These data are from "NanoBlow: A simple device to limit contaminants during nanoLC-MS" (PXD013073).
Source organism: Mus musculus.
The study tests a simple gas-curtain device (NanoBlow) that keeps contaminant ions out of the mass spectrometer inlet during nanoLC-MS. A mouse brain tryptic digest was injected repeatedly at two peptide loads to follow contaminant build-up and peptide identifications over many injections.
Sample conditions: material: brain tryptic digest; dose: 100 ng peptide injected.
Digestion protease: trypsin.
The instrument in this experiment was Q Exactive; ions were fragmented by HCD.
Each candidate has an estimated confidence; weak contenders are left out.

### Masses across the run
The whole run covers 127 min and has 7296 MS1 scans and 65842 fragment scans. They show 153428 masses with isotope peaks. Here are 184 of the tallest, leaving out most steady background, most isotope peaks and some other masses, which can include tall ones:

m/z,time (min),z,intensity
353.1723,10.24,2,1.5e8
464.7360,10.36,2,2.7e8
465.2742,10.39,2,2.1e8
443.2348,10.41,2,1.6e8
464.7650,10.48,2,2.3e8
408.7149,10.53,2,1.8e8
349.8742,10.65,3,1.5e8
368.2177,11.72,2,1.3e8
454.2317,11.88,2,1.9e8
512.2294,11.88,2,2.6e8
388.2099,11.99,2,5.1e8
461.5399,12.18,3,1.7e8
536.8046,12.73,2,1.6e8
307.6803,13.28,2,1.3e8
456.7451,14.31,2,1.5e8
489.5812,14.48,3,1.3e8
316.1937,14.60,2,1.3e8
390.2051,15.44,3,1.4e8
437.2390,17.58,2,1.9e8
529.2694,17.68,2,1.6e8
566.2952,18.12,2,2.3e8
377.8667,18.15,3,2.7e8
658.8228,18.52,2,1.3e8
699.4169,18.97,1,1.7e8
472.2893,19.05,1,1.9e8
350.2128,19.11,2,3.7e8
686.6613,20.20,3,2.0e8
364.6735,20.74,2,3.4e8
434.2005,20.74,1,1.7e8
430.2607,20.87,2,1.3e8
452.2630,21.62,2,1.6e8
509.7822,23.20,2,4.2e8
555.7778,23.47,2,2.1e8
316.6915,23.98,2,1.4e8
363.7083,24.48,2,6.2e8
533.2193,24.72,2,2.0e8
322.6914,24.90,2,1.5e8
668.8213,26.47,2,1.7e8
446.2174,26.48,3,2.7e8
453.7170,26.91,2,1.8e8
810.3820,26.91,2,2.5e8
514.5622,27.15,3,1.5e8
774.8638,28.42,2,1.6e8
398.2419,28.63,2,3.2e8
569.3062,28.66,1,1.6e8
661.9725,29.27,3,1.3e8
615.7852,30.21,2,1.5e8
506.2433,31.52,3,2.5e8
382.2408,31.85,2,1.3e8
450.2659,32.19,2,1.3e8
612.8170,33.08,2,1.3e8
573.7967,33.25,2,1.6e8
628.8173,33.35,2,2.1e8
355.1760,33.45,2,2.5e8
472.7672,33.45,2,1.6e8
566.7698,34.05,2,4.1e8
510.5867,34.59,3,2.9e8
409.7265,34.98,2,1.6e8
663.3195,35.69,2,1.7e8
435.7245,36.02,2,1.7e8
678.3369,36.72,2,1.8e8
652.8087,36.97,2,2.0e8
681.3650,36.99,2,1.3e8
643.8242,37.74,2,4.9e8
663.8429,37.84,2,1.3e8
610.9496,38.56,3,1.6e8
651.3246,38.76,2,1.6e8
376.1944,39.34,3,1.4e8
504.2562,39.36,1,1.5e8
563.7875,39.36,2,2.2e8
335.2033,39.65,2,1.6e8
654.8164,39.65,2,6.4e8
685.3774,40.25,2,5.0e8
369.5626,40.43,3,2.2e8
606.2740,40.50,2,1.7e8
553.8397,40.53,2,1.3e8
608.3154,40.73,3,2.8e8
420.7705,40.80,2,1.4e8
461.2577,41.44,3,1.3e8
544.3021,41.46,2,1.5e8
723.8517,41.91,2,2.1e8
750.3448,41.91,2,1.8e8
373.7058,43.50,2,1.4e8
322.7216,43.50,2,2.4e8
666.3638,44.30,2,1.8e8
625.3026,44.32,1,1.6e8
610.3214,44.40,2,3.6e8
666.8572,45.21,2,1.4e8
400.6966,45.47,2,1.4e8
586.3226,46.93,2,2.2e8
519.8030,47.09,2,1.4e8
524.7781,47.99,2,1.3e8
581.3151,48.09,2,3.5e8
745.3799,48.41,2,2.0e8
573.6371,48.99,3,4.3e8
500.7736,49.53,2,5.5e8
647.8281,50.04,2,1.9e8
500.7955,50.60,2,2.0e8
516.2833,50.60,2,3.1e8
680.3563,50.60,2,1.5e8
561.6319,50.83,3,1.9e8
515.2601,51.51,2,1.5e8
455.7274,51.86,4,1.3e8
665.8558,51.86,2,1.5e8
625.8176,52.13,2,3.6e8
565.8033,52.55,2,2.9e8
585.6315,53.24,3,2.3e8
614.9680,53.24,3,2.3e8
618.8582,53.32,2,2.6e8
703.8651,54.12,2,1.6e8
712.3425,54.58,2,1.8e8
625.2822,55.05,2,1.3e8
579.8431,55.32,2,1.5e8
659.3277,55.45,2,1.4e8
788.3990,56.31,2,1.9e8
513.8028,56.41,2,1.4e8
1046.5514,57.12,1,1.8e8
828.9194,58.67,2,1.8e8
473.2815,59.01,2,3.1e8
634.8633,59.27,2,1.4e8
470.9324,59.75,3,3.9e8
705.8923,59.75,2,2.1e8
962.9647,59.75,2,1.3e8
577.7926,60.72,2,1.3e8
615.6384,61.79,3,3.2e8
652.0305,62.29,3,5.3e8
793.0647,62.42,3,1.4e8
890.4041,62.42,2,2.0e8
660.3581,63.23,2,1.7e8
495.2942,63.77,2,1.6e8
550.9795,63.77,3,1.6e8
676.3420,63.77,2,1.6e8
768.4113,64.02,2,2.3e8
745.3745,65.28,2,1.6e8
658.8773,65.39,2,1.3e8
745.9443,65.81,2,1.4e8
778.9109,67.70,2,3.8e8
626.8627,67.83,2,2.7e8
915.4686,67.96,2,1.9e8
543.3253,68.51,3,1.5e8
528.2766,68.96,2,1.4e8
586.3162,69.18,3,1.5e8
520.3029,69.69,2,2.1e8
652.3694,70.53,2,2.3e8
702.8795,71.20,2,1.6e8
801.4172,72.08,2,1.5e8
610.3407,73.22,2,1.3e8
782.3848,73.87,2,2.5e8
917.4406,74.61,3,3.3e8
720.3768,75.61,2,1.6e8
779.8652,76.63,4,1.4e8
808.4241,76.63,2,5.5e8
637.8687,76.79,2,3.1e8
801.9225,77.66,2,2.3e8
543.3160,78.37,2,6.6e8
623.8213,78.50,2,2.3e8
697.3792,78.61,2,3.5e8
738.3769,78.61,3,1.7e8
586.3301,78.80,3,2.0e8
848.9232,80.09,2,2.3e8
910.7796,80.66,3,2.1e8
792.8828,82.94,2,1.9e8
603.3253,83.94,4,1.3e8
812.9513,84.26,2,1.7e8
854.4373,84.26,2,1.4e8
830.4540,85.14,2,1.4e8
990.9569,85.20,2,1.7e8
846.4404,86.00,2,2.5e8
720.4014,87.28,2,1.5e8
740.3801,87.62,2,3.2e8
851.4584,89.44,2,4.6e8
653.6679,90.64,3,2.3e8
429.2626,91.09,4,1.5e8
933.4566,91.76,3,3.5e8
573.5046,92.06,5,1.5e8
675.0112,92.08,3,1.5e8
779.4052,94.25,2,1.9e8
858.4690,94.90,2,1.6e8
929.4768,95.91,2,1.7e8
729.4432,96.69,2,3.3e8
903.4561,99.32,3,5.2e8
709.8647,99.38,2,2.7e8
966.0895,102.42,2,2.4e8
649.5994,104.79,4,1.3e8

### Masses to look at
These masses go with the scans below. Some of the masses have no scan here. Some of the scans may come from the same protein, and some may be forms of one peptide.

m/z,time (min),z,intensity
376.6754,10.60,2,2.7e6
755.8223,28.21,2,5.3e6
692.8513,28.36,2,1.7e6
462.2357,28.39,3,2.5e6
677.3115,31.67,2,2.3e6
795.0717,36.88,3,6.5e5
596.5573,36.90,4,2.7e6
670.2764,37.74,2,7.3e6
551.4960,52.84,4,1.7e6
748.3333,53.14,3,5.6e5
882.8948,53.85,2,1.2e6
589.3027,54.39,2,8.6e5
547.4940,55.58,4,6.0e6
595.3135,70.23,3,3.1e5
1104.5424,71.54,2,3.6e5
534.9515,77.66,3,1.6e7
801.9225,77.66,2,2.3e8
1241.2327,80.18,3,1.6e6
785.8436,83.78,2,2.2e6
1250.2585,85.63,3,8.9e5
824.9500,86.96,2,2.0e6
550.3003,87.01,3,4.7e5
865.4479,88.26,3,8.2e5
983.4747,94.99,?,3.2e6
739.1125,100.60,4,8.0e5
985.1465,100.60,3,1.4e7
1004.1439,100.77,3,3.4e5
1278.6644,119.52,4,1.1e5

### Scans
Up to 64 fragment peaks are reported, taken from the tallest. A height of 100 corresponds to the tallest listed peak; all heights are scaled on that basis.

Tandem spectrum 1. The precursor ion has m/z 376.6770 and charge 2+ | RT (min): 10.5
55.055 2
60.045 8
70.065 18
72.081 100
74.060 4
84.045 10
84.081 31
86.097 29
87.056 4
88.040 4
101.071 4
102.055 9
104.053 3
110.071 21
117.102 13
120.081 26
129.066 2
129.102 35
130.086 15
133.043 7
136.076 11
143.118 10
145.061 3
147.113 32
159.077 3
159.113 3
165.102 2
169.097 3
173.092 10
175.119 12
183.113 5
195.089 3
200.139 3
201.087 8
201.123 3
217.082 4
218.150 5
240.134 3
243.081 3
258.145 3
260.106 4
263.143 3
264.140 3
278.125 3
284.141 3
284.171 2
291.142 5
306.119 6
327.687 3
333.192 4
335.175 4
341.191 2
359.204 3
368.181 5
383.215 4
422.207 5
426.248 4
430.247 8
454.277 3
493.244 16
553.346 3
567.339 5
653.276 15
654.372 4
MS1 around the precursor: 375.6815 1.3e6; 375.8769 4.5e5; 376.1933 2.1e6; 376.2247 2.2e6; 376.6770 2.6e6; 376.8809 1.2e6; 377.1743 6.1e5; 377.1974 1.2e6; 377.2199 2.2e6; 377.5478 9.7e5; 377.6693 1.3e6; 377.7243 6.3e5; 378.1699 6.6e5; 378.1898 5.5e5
Sequences that fit: {"VC(cam)ASGMK": "secure"}
Assigned peaks: 60.045 -> immonium S, 72.081 -> immonium V, 84.081 -> immonium K-NH3, 104.053 -> immonium M, 129.102 -> y1-H2O, 130.086 -> y1-NH3, 133.043 -> immonium C(cam), 147.113 -> y1, 260.106 -> b2, 335.175 -> y3, 422.207 -> y4, 493.244 -> y5, 653.276 -> y6

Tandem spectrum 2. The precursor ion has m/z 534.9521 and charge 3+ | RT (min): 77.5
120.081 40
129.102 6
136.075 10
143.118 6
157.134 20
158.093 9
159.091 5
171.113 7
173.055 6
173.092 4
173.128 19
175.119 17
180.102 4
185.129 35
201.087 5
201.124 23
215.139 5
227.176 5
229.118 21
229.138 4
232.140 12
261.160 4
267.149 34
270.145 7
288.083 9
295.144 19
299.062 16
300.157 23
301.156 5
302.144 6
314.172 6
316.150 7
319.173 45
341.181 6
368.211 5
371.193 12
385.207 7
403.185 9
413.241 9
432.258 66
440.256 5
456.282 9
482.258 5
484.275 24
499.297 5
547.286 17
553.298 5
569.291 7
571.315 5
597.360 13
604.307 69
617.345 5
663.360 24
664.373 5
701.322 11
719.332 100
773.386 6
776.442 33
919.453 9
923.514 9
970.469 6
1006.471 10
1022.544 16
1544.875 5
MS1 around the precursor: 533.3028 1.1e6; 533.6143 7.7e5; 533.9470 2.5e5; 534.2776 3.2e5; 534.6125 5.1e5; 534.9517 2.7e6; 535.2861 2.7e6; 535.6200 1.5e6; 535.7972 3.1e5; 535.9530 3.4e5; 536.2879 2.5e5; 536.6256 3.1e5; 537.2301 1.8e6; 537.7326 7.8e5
Sequences that fit: {"LAVEALSSLDGDLSGR": "secure"}
Assigned peaks: 143.118 -> int. AV-CO, 157.134 -> a2, 158.093 -> y1-NH3, 171.113 -> int. AV, 173.055 -> int. DG, 173.092 -> int. EA-CO, 173.128 -> int. LS-CO, 175.119 -> y1, 185.129 -> b2, 201.087 -> int. EA, 201.124 -> int. LS, 229.118 -> int. VE, 232.140 -> y2, 288.083 -> int. DGD, 300.157 -> int. AVE, 302.144 -> y3-NH3, 314.172 -> int. EAL, 316.150 -> int. SLD, 319.173 -> y3, 371.193 -> int. AVEA, 403.185 -> int. SSLD, 413.241 -> b4, 432.258 -> y4, 456.282 -> a5, 484.275 -> b5, 547.286 -> y5, 597.360 -> b6, 604.307 -> y6, 701.322 -> y7-H2O, 719.332 -> y7, 919.453 -> y9

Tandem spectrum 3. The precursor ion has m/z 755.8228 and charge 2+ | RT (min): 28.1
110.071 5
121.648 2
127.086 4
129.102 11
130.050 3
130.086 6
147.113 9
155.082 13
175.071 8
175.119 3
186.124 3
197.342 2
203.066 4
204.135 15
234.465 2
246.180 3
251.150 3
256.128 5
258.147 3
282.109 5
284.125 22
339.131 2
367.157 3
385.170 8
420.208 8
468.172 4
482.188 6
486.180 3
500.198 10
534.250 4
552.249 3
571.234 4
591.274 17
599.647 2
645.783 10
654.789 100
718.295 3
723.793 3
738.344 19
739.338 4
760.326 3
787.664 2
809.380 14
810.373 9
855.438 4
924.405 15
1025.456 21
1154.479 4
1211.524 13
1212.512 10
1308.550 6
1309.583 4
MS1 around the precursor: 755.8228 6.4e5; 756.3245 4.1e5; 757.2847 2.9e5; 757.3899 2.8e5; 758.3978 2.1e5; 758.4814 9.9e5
Sequences that fit: {"DSPGETDAFGNSEGK": "secure"}
Assigned peaks: 127.086 -> int. PG-CO, 129.102 -> y1-H2O, 130.086 -> y1-NH3, 147.113 -> y1, 155.082 -> int. PG, 175.071 -> a2, 186.124 -> y2-H2O, 203.066 -> b2, 204.135 -> y2, 282.109 -> b3-H2O, 284.125 -> int. PGE, 339.131 -> b4-H2O, 385.170 -> int. PGET, 420.208 -> y4, 468.172 -> b5-H2O, 486.180 -> b5, 500.198 -> int. PGETD, 534.250 -> y5, 571.234 -> int. PGETDA, 591.274 -> y6, 645.783 -> y13-H2O²⁺, 654.789 -> y13²⁺, 738.344 -> y7, 809.380 -> y8, 924.405 -> y9, 1025.456 -> y10, 1211.524 -> y12

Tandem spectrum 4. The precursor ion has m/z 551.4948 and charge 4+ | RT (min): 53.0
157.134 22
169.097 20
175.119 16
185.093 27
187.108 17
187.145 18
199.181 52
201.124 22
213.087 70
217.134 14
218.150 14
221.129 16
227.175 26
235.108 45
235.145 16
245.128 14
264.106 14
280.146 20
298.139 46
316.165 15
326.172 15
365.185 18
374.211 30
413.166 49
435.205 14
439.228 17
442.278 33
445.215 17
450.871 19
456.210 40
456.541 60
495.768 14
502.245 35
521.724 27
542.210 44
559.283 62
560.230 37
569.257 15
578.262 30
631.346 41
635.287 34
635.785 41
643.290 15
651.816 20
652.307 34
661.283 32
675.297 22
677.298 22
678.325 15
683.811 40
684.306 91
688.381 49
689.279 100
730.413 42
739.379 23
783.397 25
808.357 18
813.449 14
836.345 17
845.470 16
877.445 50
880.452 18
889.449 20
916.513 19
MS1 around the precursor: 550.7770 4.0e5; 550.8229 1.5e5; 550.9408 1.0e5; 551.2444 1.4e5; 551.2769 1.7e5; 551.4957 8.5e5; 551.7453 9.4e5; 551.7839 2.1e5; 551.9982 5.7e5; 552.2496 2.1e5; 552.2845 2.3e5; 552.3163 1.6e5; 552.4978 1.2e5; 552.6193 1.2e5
Sequences that fit: {"FPAEDEFPDLSSHNN(deam)HM(ox)AK": "favoured", "FPAEDEFPDLSSHN(deam)NHM(ox)AK": "outside chance"}
Too few site-determining ions to place the modification firmly.
Assigned peaks (best match): 201.124 -> y2-NH3, 217.134 -> a2, 218.150 -> y2, 245.128 -> b2, 298.139 -> int. PAE, 316.165 -> b3, 326.172 -> int. PDL, 365.185 -> y3, 413.166 -> int. PAED, 445.215 -> b4, 456.541 -> y12³⁺, 502.245 -> y4, 521.724 -> y9²⁺, 542.210 -> int. PAEDE, 560.230 -> b5, 569.257 -> y10-H2O²⁺, 578.262 -> y10²⁺, 635.785 -> y11²⁺, 652.307 -> y12-CH4SO²⁺, 661.283 -> a6, 675.297 -> y12-H2O²⁺, 684.306 -> y12²⁺, 689.279 -> b6, 808.357 -> a7, 836.345 -> b7

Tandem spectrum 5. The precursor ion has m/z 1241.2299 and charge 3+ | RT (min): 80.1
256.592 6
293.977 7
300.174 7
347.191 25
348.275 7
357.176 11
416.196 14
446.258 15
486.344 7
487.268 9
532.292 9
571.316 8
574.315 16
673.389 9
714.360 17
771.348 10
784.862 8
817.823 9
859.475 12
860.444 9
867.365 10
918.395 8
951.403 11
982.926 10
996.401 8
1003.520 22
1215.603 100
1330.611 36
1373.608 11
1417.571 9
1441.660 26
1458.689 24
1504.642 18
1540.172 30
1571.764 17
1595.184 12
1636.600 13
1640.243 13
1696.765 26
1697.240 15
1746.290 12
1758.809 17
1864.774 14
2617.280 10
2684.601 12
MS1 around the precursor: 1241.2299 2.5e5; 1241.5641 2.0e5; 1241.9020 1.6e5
Sequences that fit: none found

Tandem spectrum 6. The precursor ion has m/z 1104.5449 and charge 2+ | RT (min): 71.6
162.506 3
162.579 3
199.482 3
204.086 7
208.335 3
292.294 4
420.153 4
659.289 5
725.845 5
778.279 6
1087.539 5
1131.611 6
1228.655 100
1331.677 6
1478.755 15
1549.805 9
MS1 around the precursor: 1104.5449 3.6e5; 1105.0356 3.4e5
Sequences that fit: {"DVESDLASYPPPTVSSSLTSR": "uncertain"}
Assigned peaks: 659.289 -> b6, 1131.611 -> y11, 1228.655 -> y12, 1478.755 -> y14, 1549.805 -> y15

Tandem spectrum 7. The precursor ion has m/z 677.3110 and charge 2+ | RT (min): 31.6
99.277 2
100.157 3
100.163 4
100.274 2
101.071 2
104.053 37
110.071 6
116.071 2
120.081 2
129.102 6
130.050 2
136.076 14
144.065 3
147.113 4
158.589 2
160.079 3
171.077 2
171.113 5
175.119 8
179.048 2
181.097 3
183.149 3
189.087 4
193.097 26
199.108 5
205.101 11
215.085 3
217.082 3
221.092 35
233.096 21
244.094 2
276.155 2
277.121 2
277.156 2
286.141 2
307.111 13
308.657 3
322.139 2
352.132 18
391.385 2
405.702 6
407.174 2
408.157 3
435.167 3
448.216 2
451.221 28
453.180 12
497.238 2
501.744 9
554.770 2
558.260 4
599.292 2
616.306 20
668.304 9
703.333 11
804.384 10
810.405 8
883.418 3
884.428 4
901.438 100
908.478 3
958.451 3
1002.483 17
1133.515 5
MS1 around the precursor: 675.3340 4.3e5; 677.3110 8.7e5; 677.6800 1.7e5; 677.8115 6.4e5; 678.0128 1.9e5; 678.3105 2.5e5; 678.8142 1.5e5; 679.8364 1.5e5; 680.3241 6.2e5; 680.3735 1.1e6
Sequences that fit: {"GYMTPTSPAGSER": "secure"}
Assigned peaks: 104.053 -> immonium M, 136.076 -> immonium Y, 171.077 -> int. TS-H2O, 171.113 -> int. TP-CO, 175.119 -> y1, 181.097 -> int. TP-H2O, 189.087 -> int. TS, 193.097 -> a2, 199.108 -> int. TP, 205.101 -> int. MT-CO, 215.085 -> int. MT-H2O, 217.082 -> int. SE, 221.092 -> b2, 233.096 -> int. MT, 286.141 -> int. PTS, 308.657 -> y6²⁺, 352.132 -> b3, 435.167 -> b4-H2O, 448.216 -> y4, 451.221 -> y9²⁺, 453.180 -> b4, 501.744 -> y10²⁺, 558.260 -> y11-H2O²⁺, 616.306 -> y6, 668.304 -> precursor-H2O²⁺, 703.333 -> y7, 804.384 -> y8, 883.418 -> y9-H2O, 884.428 -> y9-H2O isotope, 901.438 -> y9, 1002.483 -> y10, 1133.515 -> y11

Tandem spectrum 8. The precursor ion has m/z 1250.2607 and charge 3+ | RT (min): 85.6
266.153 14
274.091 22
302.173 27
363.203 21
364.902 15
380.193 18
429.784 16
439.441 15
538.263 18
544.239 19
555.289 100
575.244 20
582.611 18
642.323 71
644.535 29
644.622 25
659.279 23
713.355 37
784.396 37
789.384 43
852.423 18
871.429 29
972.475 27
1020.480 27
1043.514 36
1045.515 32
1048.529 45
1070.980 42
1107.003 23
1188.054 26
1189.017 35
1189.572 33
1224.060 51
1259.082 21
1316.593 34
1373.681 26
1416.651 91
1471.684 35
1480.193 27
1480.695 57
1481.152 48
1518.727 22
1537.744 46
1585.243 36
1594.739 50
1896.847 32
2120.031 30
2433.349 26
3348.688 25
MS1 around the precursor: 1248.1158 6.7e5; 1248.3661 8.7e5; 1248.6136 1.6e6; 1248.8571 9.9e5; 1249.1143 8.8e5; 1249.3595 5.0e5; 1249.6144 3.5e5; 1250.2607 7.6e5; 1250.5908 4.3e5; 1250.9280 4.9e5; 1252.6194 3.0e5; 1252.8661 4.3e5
Sequences that fit: {"TLSMENIQSLN(deam)AAYATSGPMYLSDHEGVASTTYPK": "uncertain", "TLSMENIQSLNAAYATSGPMYLSDHEGVASTTYPK via the M+1 peak": "outside chance"}
The 1 Da shift has two readings: isotope or deamidation.
Assigned peaks (best match): 302.173 -> b3, 544.239 -> b5-H2O, 659.279 -> b6-NH3, 789.384 -> b7, 1020.480 -> y19²⁺, 1070.980 -> y20²⁺, 1188.054 -> y22²⁺, 1189.572 -> y11, 1259.082 -> y24²⁺, 1316.593 -> y25²⁺, 1416.651 -> y27²⁺, 1471.684 -> y28-H2O²⁺, 1480.695 -> y28²⁺, 1537.744 -> b14, 1585.243 -> y30-H2O²⁺

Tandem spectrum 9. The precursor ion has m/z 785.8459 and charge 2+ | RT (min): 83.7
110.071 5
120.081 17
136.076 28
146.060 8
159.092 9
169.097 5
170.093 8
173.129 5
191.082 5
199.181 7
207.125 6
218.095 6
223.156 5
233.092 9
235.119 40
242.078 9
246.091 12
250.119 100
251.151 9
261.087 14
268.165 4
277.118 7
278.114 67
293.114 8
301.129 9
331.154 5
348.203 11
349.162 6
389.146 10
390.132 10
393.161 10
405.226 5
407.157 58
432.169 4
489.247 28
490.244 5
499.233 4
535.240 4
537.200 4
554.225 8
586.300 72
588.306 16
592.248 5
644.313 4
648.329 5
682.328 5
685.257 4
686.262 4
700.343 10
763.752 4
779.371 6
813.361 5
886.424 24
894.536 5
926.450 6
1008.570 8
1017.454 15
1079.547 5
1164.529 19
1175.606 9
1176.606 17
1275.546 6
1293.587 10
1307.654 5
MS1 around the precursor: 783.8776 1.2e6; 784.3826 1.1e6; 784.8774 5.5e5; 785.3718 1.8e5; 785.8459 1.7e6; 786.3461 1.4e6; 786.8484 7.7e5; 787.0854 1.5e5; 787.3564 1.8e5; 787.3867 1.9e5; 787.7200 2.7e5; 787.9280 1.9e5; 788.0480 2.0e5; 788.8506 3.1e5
Sequences that fit: {"NYEFMWNPHLGY": "secure"}
Assigned peaks: 110.071 -> immonium H, 120.081 -> immonium F, 136.076 -> immonium Y, 159.092 -> immonium W, 207.125 -> int. PH-CO, 223.156 -> int. HL-CO, 235.119 -> int. PH, 250.119 -> a2, 251.151 -> int. HL, 261.087 -> b2-NH3, 277.118 -> int. EF, 278.114 -> b2, 293.114 -> int. YE, 301.129 -> int. WN, 348.203 -> int. PHL, 349.162 -> int. NPH, 389.146 -> b3-H2O, 390.132 -> b3-NH3, 405.226 -> int. PHLG, 407.157 -> b3, 432.169 -> int. MWN, 489.247 -> y4, 535.240 -> int. WNPH, 537.200 -> b4-NH3, 554.225 -> b4, 586.300 -> y5, 685.257 -> b5, 700.343 -> y6, 886.424 -> y7, 1017.454 -> y8, 1164.529 -> y9, 1293.587 -> y10

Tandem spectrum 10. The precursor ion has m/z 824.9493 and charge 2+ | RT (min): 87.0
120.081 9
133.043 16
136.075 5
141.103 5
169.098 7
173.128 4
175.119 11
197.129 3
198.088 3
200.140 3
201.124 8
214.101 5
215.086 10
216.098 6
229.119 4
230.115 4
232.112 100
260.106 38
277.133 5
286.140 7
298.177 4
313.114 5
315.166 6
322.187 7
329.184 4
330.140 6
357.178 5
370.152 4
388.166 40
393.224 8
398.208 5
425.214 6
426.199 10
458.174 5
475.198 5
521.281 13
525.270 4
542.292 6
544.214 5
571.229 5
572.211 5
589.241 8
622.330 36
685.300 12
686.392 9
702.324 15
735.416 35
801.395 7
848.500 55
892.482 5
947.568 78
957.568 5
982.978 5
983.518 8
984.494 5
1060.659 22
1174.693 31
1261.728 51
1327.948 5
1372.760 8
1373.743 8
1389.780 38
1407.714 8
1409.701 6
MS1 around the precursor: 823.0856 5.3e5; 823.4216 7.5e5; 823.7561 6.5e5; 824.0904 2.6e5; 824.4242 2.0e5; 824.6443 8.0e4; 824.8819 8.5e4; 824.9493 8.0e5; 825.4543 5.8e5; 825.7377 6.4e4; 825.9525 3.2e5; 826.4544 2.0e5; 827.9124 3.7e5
Sequences that fit: {"C(cam)VQSNIVLLTQAFR": "secure"}
Assigned peaks: 120.081 -> immonium F, 133.043 -> a1, 175.119 -> y1, 198.088 -> int. QS-H2O, 216.098 -> int. QS, 230.115 -> int. TQ, 232.112 -> a2, 260.106 -> b2, 315.166 -> int. VQS, 322.187 -> y2, 330.140 -> int. QSN, 370.152 -> b3-H2O, 388.166 -> b3, 393.224 -> y3, 458.174 -> b4-NH3, 475.198 -> b4, 521.281 -> y4, 571.229 -> b5-H2O, 572.211 -> b5-NH3, 589.241 -> b5, 622.330 -> y5, 685.300 -> b6-NH3, 686.392 -> y12-H2O²⁺, 702.324 -> b6, 735.416 -> y6, 801.395 -> b7, 848.500 -> y7, 947.568 -> y8, 1060.659 -> y9, 1174.693 -> y10, 1261.728 -> y11, 1372.760 -> y12-NH3, 1389.780 -> y12

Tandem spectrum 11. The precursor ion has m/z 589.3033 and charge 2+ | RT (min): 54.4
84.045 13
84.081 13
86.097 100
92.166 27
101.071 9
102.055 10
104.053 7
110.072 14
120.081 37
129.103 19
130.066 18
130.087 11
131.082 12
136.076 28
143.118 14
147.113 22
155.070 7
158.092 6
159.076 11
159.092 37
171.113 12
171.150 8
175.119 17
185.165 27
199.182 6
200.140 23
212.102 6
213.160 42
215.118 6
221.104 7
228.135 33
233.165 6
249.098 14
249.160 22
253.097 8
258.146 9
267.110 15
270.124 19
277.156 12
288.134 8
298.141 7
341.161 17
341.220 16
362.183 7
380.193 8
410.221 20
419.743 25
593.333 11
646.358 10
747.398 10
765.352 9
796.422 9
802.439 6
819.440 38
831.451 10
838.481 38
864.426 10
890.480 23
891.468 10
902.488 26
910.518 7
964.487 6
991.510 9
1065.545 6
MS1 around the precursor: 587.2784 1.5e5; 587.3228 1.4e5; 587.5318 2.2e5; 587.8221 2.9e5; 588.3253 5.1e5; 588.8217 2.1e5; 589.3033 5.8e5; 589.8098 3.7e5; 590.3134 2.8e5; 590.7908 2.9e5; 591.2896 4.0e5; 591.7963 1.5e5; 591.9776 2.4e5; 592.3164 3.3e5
Sequences that fit: {"WTAPEAIAYR": "secure"}
Assigned peaks: 84.045 -> immonium E-H2O, 86.097 -> immonium L/I, 102.055 -> immonium E, 136.076 -> immonium Y, 158.092 -> y1-NH3, 159.092 -> immonium W, 175.119 -> y1, 270.124 -> b2-H2O, 288.134 -> b2, 298.141 -> int. APE, 341.161 -> b3-H2O, 410.221 -> y7²⁺, 593.333 -> y5, 819.440 -> y7, 890.480 -> y8, 991.510 -> y9

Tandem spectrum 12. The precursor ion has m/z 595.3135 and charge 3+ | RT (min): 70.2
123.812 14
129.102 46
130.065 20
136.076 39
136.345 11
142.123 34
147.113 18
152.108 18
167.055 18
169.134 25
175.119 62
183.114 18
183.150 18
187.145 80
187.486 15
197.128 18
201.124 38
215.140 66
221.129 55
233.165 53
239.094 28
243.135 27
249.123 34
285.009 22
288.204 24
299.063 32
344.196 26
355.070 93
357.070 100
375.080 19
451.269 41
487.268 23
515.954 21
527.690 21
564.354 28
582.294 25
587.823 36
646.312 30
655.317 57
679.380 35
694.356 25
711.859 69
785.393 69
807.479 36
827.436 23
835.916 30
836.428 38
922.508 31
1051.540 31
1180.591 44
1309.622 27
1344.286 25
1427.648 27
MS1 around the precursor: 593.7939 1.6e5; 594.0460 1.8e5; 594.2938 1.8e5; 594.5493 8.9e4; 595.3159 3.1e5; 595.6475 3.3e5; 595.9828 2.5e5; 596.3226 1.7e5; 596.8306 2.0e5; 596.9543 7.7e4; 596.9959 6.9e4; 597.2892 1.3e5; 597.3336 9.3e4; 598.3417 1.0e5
Sequences that fit: {"LTFLEEEDKDLYIR": "secure"}
Assigned peaks: 136.076 -> immonium Y, 175.119 -> y1, 187.145 -> a2, 197.128 -> b2-H2O, 215.140 -> b2, 221.129 -> int. TF-CO, 243.135 -> int. LE, 249.123 -> int. TF, 288.204 -> y2, 344.196 -> b3-H2O, 451.269 -> y3, 564.354 -> y4, 646.312 -> y10-H2O²⁺, 655.317 -> y10²⁺, 679.380 -> y5, 711.859 -> y11²⁺, 785.393 -> y12²⁺, 807.479 -> y6, 835.916 -> y13²⁺, 922.508 -> y7, 1051.540 -> y8, 1180.591 -> y9, 1309.622 -> y10

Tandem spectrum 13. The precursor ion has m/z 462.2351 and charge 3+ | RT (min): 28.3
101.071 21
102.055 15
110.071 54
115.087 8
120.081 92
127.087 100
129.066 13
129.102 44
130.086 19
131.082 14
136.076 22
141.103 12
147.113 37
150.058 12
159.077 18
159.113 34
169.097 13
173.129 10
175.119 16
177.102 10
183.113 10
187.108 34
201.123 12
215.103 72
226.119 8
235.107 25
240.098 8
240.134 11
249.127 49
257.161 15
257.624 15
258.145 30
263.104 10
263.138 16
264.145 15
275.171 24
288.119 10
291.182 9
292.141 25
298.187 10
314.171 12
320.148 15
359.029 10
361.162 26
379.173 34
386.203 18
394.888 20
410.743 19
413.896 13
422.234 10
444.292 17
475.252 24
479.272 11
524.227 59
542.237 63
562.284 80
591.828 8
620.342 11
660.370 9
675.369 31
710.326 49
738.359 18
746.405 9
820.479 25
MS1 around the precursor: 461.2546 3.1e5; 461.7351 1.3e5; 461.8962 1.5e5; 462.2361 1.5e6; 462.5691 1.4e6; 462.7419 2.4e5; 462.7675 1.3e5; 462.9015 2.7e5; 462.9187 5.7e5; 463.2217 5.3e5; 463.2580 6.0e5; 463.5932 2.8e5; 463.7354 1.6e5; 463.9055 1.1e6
Sequences that fit: {"HVSSMPAPRQM(ox)K": "probable"}
Assigned peaks: 101.071 -> immonium Q, 110.071 -> immonium H, 129.102 -> y1-H2O, 130.086 -> y1-NH3, 147.113 -> y1, 320.148 -> b6²⁺, 422.234 -> y7²⁺, 524.227 -> b5-H2O, 542.237 -> b5, 675.369 -> y5, 710.326 -> b7, 746.405 -> y6

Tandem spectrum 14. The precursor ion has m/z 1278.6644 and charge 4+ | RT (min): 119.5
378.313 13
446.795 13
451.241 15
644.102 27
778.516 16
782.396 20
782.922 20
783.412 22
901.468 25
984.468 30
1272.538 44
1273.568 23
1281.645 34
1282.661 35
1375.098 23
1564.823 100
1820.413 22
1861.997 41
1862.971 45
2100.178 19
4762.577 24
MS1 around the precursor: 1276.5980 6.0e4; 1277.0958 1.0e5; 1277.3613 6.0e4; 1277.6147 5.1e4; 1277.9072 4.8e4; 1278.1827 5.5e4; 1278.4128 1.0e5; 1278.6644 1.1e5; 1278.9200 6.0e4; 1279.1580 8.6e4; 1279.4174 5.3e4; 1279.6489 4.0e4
Sequences that fit: no reliable match

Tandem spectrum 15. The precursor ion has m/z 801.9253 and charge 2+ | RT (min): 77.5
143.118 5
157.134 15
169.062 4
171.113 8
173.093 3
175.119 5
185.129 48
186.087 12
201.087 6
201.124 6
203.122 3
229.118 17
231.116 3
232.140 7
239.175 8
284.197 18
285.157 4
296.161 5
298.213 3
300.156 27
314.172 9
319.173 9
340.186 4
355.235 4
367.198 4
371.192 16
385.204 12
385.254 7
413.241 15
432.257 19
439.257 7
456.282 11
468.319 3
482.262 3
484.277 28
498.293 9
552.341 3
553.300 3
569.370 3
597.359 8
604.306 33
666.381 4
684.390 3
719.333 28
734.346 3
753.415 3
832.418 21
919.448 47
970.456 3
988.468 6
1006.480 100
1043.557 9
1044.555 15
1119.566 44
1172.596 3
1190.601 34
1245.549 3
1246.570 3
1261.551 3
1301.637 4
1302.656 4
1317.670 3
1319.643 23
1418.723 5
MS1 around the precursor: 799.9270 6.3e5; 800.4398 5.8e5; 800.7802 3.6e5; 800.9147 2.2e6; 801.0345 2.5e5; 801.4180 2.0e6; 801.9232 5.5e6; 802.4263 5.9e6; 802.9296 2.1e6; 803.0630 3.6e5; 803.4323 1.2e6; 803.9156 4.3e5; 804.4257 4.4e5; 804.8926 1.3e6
Same neutral mass as scan 2, in a different charge state and at about the same time. The peaks in common include that scan's b6, y1, y2, y3, y4, y6, y7 and y9.
Sequences that fit: {"LAVEALSSLDGDLSGR": "secure"}
Assigned peaks: 143.118 -> int. AV-CO, 157.134 -> a2, 171.113 -> int. AV, 173.093 -> int. EA-CO, 175.119 -> y1, 185.129 -> b2, 201.087 -> int. EA, 201.124 -> int. LS, 229.118 -> int. VE, 232.140 -> y2, 284.197 -> b3, 296.161 -> int. EAL-H2O, 300.156 -> int. AVE, 314.172 -> int. EAL, 319.173 -> y3, 371.192 -> int. AVEA, 413.241 -> b4, 432.257 -> y4, 456.282 -> a5, 484.277 -> b5, 569.370 -> a6, 597.359 -> b6, 604.306 -> y6, 666.381 -> b7-H2O, 684.390 -> b7, 719.333 -> y7, 753.415 -> b8-H2O, 832.418 -> y8, 919.448 -> y9, 988.468 -> y10-H2O, 1006.480 -> y10, 1119.566 -> y11, 1172.596 -> y12-H2O, 1190.601 -> y12, 1301.637 -> y13-H2O, 1319.643 -> y13, 1418.723 -> y14

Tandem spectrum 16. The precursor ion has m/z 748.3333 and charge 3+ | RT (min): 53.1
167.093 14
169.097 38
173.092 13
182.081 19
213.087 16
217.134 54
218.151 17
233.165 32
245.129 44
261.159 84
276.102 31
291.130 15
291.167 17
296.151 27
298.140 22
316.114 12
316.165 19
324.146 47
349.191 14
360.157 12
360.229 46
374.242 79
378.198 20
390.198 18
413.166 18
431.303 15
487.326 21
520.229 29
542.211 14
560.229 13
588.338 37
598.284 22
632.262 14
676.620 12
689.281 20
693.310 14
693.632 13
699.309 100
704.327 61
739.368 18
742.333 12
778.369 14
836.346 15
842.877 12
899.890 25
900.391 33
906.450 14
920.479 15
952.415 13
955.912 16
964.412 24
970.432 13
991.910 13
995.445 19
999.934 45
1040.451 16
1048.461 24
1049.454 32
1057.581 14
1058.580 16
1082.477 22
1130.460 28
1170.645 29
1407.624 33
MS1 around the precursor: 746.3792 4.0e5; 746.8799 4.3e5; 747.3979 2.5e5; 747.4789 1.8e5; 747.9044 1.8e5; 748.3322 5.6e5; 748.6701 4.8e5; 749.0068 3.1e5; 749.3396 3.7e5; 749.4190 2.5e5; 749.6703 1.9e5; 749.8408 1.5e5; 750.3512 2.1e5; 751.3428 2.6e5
Sequences that fit: {"FPAEDEFPDLSSH(cam)NNHMAK": "outside chance", "FPAEDEFPDLSSHNNH(cam)MAK": "outside chance"}
Too few site-determining ions to place the modification firmly.
Assigned peaks (best match): 217.134 -> a2, 218.151 -> y2, 245.129 -> b2, 298.140 -> int. PAE, 316.114 -> int. AED, 316.165 -> b3, 349.191 -> y3, 360.157 -> int. FPD, 413.166 -> int. PAED, 542.211 -> int. PAEDE, 560.229 -> b5, 598.284 -> y10²⁺, 689.281 -> b6, 699.309 -> y18³⁺, 704.327 -> y12²⁺, 742.333 -> precursor-H2O³⁺, 836.346 -> b7, 899.890 -> y15²⁺, 900.391 -> y15²⁺ isotope, 955.912 -> y16-NH3²⁺, 964.412 -> y16²⁺, 995.445 -> y8, 999.934 -> y17²⁺, 1048.461 -> y18²⁺, 1082.477 -> y9, 1407.624 -> y12

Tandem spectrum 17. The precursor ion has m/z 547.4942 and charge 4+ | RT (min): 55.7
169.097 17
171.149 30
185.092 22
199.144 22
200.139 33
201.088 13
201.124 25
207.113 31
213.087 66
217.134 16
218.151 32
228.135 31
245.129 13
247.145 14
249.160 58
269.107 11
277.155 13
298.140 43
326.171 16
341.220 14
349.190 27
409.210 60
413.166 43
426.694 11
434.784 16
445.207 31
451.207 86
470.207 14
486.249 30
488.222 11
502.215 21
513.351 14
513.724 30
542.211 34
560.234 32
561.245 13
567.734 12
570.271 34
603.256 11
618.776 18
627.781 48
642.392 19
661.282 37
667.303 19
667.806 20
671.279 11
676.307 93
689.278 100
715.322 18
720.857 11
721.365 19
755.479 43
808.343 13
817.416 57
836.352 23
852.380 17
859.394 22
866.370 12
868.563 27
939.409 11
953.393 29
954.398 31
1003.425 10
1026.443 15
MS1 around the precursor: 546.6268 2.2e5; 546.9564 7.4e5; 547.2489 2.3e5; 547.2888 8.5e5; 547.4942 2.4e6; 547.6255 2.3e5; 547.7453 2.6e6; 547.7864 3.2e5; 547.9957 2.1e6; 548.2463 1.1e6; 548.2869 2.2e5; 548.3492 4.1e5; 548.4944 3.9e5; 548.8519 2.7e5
Sequences that fit: {"FPAEDEFPDLSSHN(deam)NHMAK": "uncertain", "FPAEDEFPDLSSHNN(deam)HMAK": "uncertain"}
Too few site-determining ions to place the modification firmly.
Assigned peaks (best match): 169.097 -> int. PA, 185.092 -> int. PD-CO, 200.139 -> y2-H2O, 201.088 -> int. AE, 201.124 -> y2-NH3, 213.087 -> int. PD, 217.134 -> a2, 218.151 -> y2, 245.129 -> b2, 269.107 -> int. HM, 298.140 -> int. PAE, 326.171 -> int. PDL, 349.190 -> y3, 413.166 -> int. PAED, 426.694 -> y7²⁺, 445.207 -> b4, 451.207 -> y12³⁺, 470.207 -> y8²⁺, 486.249 -> y4, 513.724 -> y9²⁺, 542.211 -> int. PAEDE, 560.234 -> b5, 570.271 -> y10²⁺, 618.776 -> y11-H2O²⁺, 627.781 -> y11²⁺, 661.282 -> a6, 667.303 -> y12-H2O²⁺, 667.806 -> y12-H2O²⁺ isotope, 676.307 -> y12²⁺, 689.278 -> b6, 715.322 -> y6, 836.352 -> b7, 852.380 -> y7, 939.409 -> y8, 1026.443 -> y9

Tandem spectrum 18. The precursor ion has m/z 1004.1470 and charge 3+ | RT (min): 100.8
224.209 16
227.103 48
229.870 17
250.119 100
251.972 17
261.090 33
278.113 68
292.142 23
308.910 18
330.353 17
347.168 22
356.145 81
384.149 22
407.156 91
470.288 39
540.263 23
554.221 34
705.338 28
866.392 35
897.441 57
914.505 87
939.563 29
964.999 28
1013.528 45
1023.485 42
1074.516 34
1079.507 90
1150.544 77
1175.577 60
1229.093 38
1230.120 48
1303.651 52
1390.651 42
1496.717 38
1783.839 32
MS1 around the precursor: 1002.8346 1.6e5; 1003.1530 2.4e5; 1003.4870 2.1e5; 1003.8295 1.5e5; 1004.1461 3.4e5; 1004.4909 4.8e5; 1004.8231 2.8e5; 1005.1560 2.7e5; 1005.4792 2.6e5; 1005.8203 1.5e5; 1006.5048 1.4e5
Sequences that fit: {"NYEFMWNPH(cam)LGYILTC(cam)PSNLGTGLR": "outside chance"}
Assigned peaks: 250.119 -> a2, 261.090 -> b2-NH3, 278.113 -> b2, 407.156 -> b3, 554.221 -> b4, 914.505 -> y9, 964.999 -> y17²⁺, 1013.528 -> y18²⁺, 1074.516 -> y10, 1175.577 -> y11, 1229.093 -> y21²⁺

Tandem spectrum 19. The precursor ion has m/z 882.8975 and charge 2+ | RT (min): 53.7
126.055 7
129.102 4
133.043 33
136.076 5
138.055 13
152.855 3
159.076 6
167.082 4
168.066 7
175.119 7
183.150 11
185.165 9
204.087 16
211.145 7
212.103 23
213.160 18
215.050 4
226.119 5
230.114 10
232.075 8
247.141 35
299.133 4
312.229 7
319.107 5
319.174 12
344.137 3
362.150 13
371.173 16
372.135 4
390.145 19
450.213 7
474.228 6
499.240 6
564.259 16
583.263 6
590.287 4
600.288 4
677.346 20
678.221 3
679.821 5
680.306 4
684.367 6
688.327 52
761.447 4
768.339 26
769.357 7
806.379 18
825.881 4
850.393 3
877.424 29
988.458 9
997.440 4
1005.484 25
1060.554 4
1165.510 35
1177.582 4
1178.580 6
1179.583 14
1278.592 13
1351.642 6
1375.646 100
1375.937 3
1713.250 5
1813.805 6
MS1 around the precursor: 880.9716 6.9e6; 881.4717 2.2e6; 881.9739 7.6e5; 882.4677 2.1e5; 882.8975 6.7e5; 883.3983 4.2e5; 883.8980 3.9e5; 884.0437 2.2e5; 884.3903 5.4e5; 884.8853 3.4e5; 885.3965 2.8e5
Sequences that fit: {"ASAC(cam)PLC(cam)QAELNMGSR": "secure"}
Assigned peaks: 133.043 -> immonium C(cam), 159.076 -> b2, 175.119 -> y1, 183.150 -> int. PL-CO, 211.145 -> int. PL, 212.103 -> b3-H2O, 230.114 -> b3, 232.075 -> int. AC(cam), 319.107 -> int. SAC(cam), 319.174 -> y3, 362.150 -> a4, 371.173 -> int. C(cam)PL, 372.135 -> b4-H2O, 390.145 -> b4, 450.213 -> y4, 564.259 -> y5, 583.263 -> y10²⁺, 600.288 -> b6, 677.346 -> y6, 679.821 -> y12-NH3²⁺, 688.327 -> y12²⁺, 768.339 -> y13²⁺, 806.379 -> y7, 877.424 -> y8, 988.458 -> y9-NH3, 1005.484 -> y9, 1165.510 -> y10, 1278.592 -> y11, 1375.646 -> y12

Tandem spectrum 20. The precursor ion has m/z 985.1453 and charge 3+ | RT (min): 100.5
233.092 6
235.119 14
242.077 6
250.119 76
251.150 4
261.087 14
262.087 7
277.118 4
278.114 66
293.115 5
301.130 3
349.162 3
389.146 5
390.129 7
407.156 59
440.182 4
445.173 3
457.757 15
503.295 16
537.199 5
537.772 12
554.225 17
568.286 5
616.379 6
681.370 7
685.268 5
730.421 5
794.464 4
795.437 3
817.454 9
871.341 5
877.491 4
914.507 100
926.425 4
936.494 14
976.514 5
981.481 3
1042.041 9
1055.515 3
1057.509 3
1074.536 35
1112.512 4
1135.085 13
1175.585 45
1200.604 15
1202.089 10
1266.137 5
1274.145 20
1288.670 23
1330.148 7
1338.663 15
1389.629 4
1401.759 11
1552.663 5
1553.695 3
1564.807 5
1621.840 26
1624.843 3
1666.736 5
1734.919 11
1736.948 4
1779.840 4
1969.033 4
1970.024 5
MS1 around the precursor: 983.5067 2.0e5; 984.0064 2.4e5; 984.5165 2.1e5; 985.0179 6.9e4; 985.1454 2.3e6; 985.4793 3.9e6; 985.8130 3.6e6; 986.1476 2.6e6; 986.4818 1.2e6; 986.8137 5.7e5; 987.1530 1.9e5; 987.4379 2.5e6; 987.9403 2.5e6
Relative to scan 9, this peptide measures about 1382.74 Da heavier. Shared peaks include that scan's b2, b3, b4 and b5. Moved by the same mass: that scan's y5 to 1969.033 (y18 here).
Sequences that fit: {"NYEFMWNPHLGYILTC(cam)PSNLGTGLR": "secure"}
Assigned peaks: 235.119 -> int. PH, 250.119 -> a2, 251.150 -> int. HL, 261.087 -> b2-NH3, 262.087 -> int. TC(cam), 277.118 -> int. EF, 278.114 -> b2, 293.115 -> int. YE, 301.130 -> int. WN, 349.162 -> int. NPH, 389.146 -> b3-H2O, 390.129 -> b3-NH3, 407.156 -> b3, 440.182 -> int. YEF, 457.757 -> y9²⁺, 503.295 -> y5, 537.199 -> b4-NH3, 537.772 -> y10²⁺, 554.225 -> b4, 568.286 -> int. PHLGY, 616.379 -> y6, 681.370 -> int. PHLGYI, 685.268 -> b5, 730.421 -> y7, 817.454 -> y8, 871.341 -> b6, 914.507 -> y9, 936.494 -> y17²⁺, 976.514 -> y18-NH3²⁺, 1042.041 -> y19²⁺, 1057.509 -> y10-NH3, 1074.536 -> y10, 1112.512 -> b18²⁺, 1135.085 -> y20²⁺, 1175.585 -> y11, 1200.604 -> y21²⁺, 1274.145 -> y22²⁺, 1288.670 -> y12, 1330.148 -> y23-NH3²⁺, 1338.663 -> y23²⁺, 1401.759 -> y13, 1552.663 -> b12, 1564.807 -> y14, 1621.840 -> y15, 1734.919 -> y16, 1969.033 -> y18, 1970.024 -> y18 isotope

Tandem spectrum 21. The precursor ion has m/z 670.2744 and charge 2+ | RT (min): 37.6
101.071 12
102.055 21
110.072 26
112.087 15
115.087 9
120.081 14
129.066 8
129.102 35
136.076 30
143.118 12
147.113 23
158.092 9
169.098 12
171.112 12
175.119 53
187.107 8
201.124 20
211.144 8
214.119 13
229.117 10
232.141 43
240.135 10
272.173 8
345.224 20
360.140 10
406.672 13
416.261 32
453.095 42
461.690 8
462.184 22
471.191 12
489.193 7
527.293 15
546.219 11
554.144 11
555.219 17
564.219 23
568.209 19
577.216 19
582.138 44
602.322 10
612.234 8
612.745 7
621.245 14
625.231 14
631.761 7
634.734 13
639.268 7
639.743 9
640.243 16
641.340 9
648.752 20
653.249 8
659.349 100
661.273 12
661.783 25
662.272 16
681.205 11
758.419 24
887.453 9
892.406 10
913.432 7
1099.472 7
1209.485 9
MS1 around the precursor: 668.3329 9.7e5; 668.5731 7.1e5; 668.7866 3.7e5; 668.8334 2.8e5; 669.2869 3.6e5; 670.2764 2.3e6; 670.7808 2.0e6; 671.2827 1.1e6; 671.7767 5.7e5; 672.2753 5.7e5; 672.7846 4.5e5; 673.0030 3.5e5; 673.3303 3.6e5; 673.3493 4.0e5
Sequences that fit: no peptide assigned

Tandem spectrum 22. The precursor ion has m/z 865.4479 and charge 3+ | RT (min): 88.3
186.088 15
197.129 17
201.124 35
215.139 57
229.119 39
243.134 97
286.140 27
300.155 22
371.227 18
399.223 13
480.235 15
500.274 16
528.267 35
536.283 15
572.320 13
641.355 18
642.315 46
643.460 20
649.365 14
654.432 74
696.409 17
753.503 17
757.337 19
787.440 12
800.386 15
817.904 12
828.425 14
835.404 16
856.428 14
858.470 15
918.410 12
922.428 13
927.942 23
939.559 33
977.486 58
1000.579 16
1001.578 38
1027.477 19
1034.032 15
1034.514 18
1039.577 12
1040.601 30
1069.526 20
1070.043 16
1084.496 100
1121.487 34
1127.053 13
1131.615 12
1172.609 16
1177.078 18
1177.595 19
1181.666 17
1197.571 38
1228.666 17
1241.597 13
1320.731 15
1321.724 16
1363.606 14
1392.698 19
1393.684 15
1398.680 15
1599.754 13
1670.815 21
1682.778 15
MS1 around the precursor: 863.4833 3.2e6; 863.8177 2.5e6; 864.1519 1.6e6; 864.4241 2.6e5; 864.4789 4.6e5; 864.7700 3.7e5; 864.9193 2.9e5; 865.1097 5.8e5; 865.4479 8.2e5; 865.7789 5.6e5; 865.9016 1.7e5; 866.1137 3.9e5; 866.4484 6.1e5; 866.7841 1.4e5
Sequences that fit: {"LEVDAIVNAANSSLLGGGGVDGC(cam)IHR": "probable"}
Assigned peaks: 215.139 -> a2, 243.134 -> b2, 286.140 -> int. VDA, 300.155 -> int. DAI, 371.227 -> int. SLLG, 399.223 -> int. VDAI, 500.274 -> a5, 528.267 -> b5, 641.355 -> b6, 642.315 -> y5, 757.337 -> y6, 835.404 -> y17²⁺, 927.942 -> y19²⁺, 977.486 -> y20²⁺, 1027.477 -> y10, 1034.032 -> y21²⁺, 1069.526 -> y22²⁺, 1084.496 -> y11, 1127.053 -> y23²⁺, 1197.571 -> y12

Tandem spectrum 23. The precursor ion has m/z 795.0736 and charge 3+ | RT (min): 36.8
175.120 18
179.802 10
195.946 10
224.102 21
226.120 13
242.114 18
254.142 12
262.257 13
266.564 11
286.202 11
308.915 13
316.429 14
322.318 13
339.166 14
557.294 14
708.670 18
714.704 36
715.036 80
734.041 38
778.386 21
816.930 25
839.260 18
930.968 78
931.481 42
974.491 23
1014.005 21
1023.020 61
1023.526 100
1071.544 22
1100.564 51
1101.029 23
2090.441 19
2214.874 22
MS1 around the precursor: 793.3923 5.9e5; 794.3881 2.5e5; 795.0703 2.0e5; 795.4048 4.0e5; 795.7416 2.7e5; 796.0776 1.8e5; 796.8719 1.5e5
Sequences that fit: {"SPGPPSPMVAQGTQTPHRPSTPR": "probable"}
Assigned peaks: 175.120 -> y1, 224.102 -> b3-H2O, 242.114 -> b3, 339.166 -> b4, 714.704 -> y20³⁺, 715.036 -> y20³⁺ isotope, 816.930 -> y15²⁺, 930.968 -> y17²⁺, 974.491 -> y18²⁺, 1014.005 -> y19-H2O²⁺, 1023.020 -> y19²⁺, 1023.526 -> y19²⁺ isotope, 1071.544 -> y20²⁺

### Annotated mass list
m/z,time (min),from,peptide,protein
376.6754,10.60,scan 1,VC(cam)ASGMK,Acat1
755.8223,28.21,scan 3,DSPGETDAFGNSEGK,Gls
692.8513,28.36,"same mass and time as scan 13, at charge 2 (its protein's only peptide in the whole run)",HVSSMPAPRQM(ox)K,Apc (rests on one peptide)
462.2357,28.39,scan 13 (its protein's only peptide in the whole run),HVSSMPAPRQM(ox)K,Apc (rests on one peptide)
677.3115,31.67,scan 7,GYMTPTSPAGSER,Bsn
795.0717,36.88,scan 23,SPGPPSPMVAQGTQTPHRPSTPR,Bsn
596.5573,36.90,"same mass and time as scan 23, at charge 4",SPGPPSPMVAQGTQTPHRPSTPR,Bsn
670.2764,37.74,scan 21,not assigned,-
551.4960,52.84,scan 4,FPAEDEFPDLSSHNN(deam)HM(ox)AK (site uncertain),Ckb
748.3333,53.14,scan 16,FPAEDEFPDLSSH(cam)NNHMAK (only a guess),"Ckb, if the peptide is right"
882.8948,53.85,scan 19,ASAC(cam)PLC(cam)QAELNMGSR,Bsn
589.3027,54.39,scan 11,WTAPEAIAYR,Epha4 (or a close relative)
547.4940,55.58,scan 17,FPAEDEFPDLSSHN(deam)NHMAK (site uncertain),Ckb
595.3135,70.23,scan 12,LTFLEEEDKDLYIR,Dpp3
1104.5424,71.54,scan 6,DVESDLASYPPPTVSSSLTSR (uncertain),"Bsn, if the peptide is right"
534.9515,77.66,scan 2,LAVEALSSLDGDLSGR,Ckb
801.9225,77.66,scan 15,LAVEALSSLDGDLSGR,Ckb
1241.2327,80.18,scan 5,not assigned,-
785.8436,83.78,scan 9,NYEFMWNPHLGY,Ckb
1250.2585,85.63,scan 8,TLSMENIQSLN(deam)AAYATSGPMYLSDHEGVASTTYPK (only a guess),"Erc2, if the peptide is right"
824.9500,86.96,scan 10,C(cam)VQSNIVLLTQAFR,Gls
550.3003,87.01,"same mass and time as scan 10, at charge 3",C(cam)VQSNIVLLTQAFR,Gls
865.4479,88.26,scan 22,LEVDAIVNAANSSLLGGGGVDGC(cam)IHR,Macrod1
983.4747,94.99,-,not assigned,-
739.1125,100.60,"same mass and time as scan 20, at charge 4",NYEFMWNPHLGYILTC(cam)PSNLGTGLR,Ckb
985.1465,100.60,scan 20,NYEFMWNPHLGYILTC(cam)PSNLGTGLR,Ckb
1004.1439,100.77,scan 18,NYEFMWNPH(cam)LGYILTC(cam)PSNLGTGLR (only a guess),"Ckb, if the peptide is right"
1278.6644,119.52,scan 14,not assigned,-

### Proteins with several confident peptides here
- Scans 2, 4, 9, 15, 17 and 20: 4 peptides of Creatine kinase B-type (Ckb, Q04447). These scans cover residues 14-32, 157-172 and 268-292 of its 381 residues. Scans 16 and 18 may belong here too.
- Scans 3 and 10: 2 peptides of Glutaminase kidney isoform, mitochondrial (Gls, D3Z7P3). These scans cover residues 112-126 and 208-221 of its 674 residues.
- Scans 7, 19 and 23: 3 peptides of Protein bassoon (Bsn, O88737). These scans cover residues 461-476, 1401-1413 and 1525-1547 of its 3942 residues. Scan 6 may belong here too.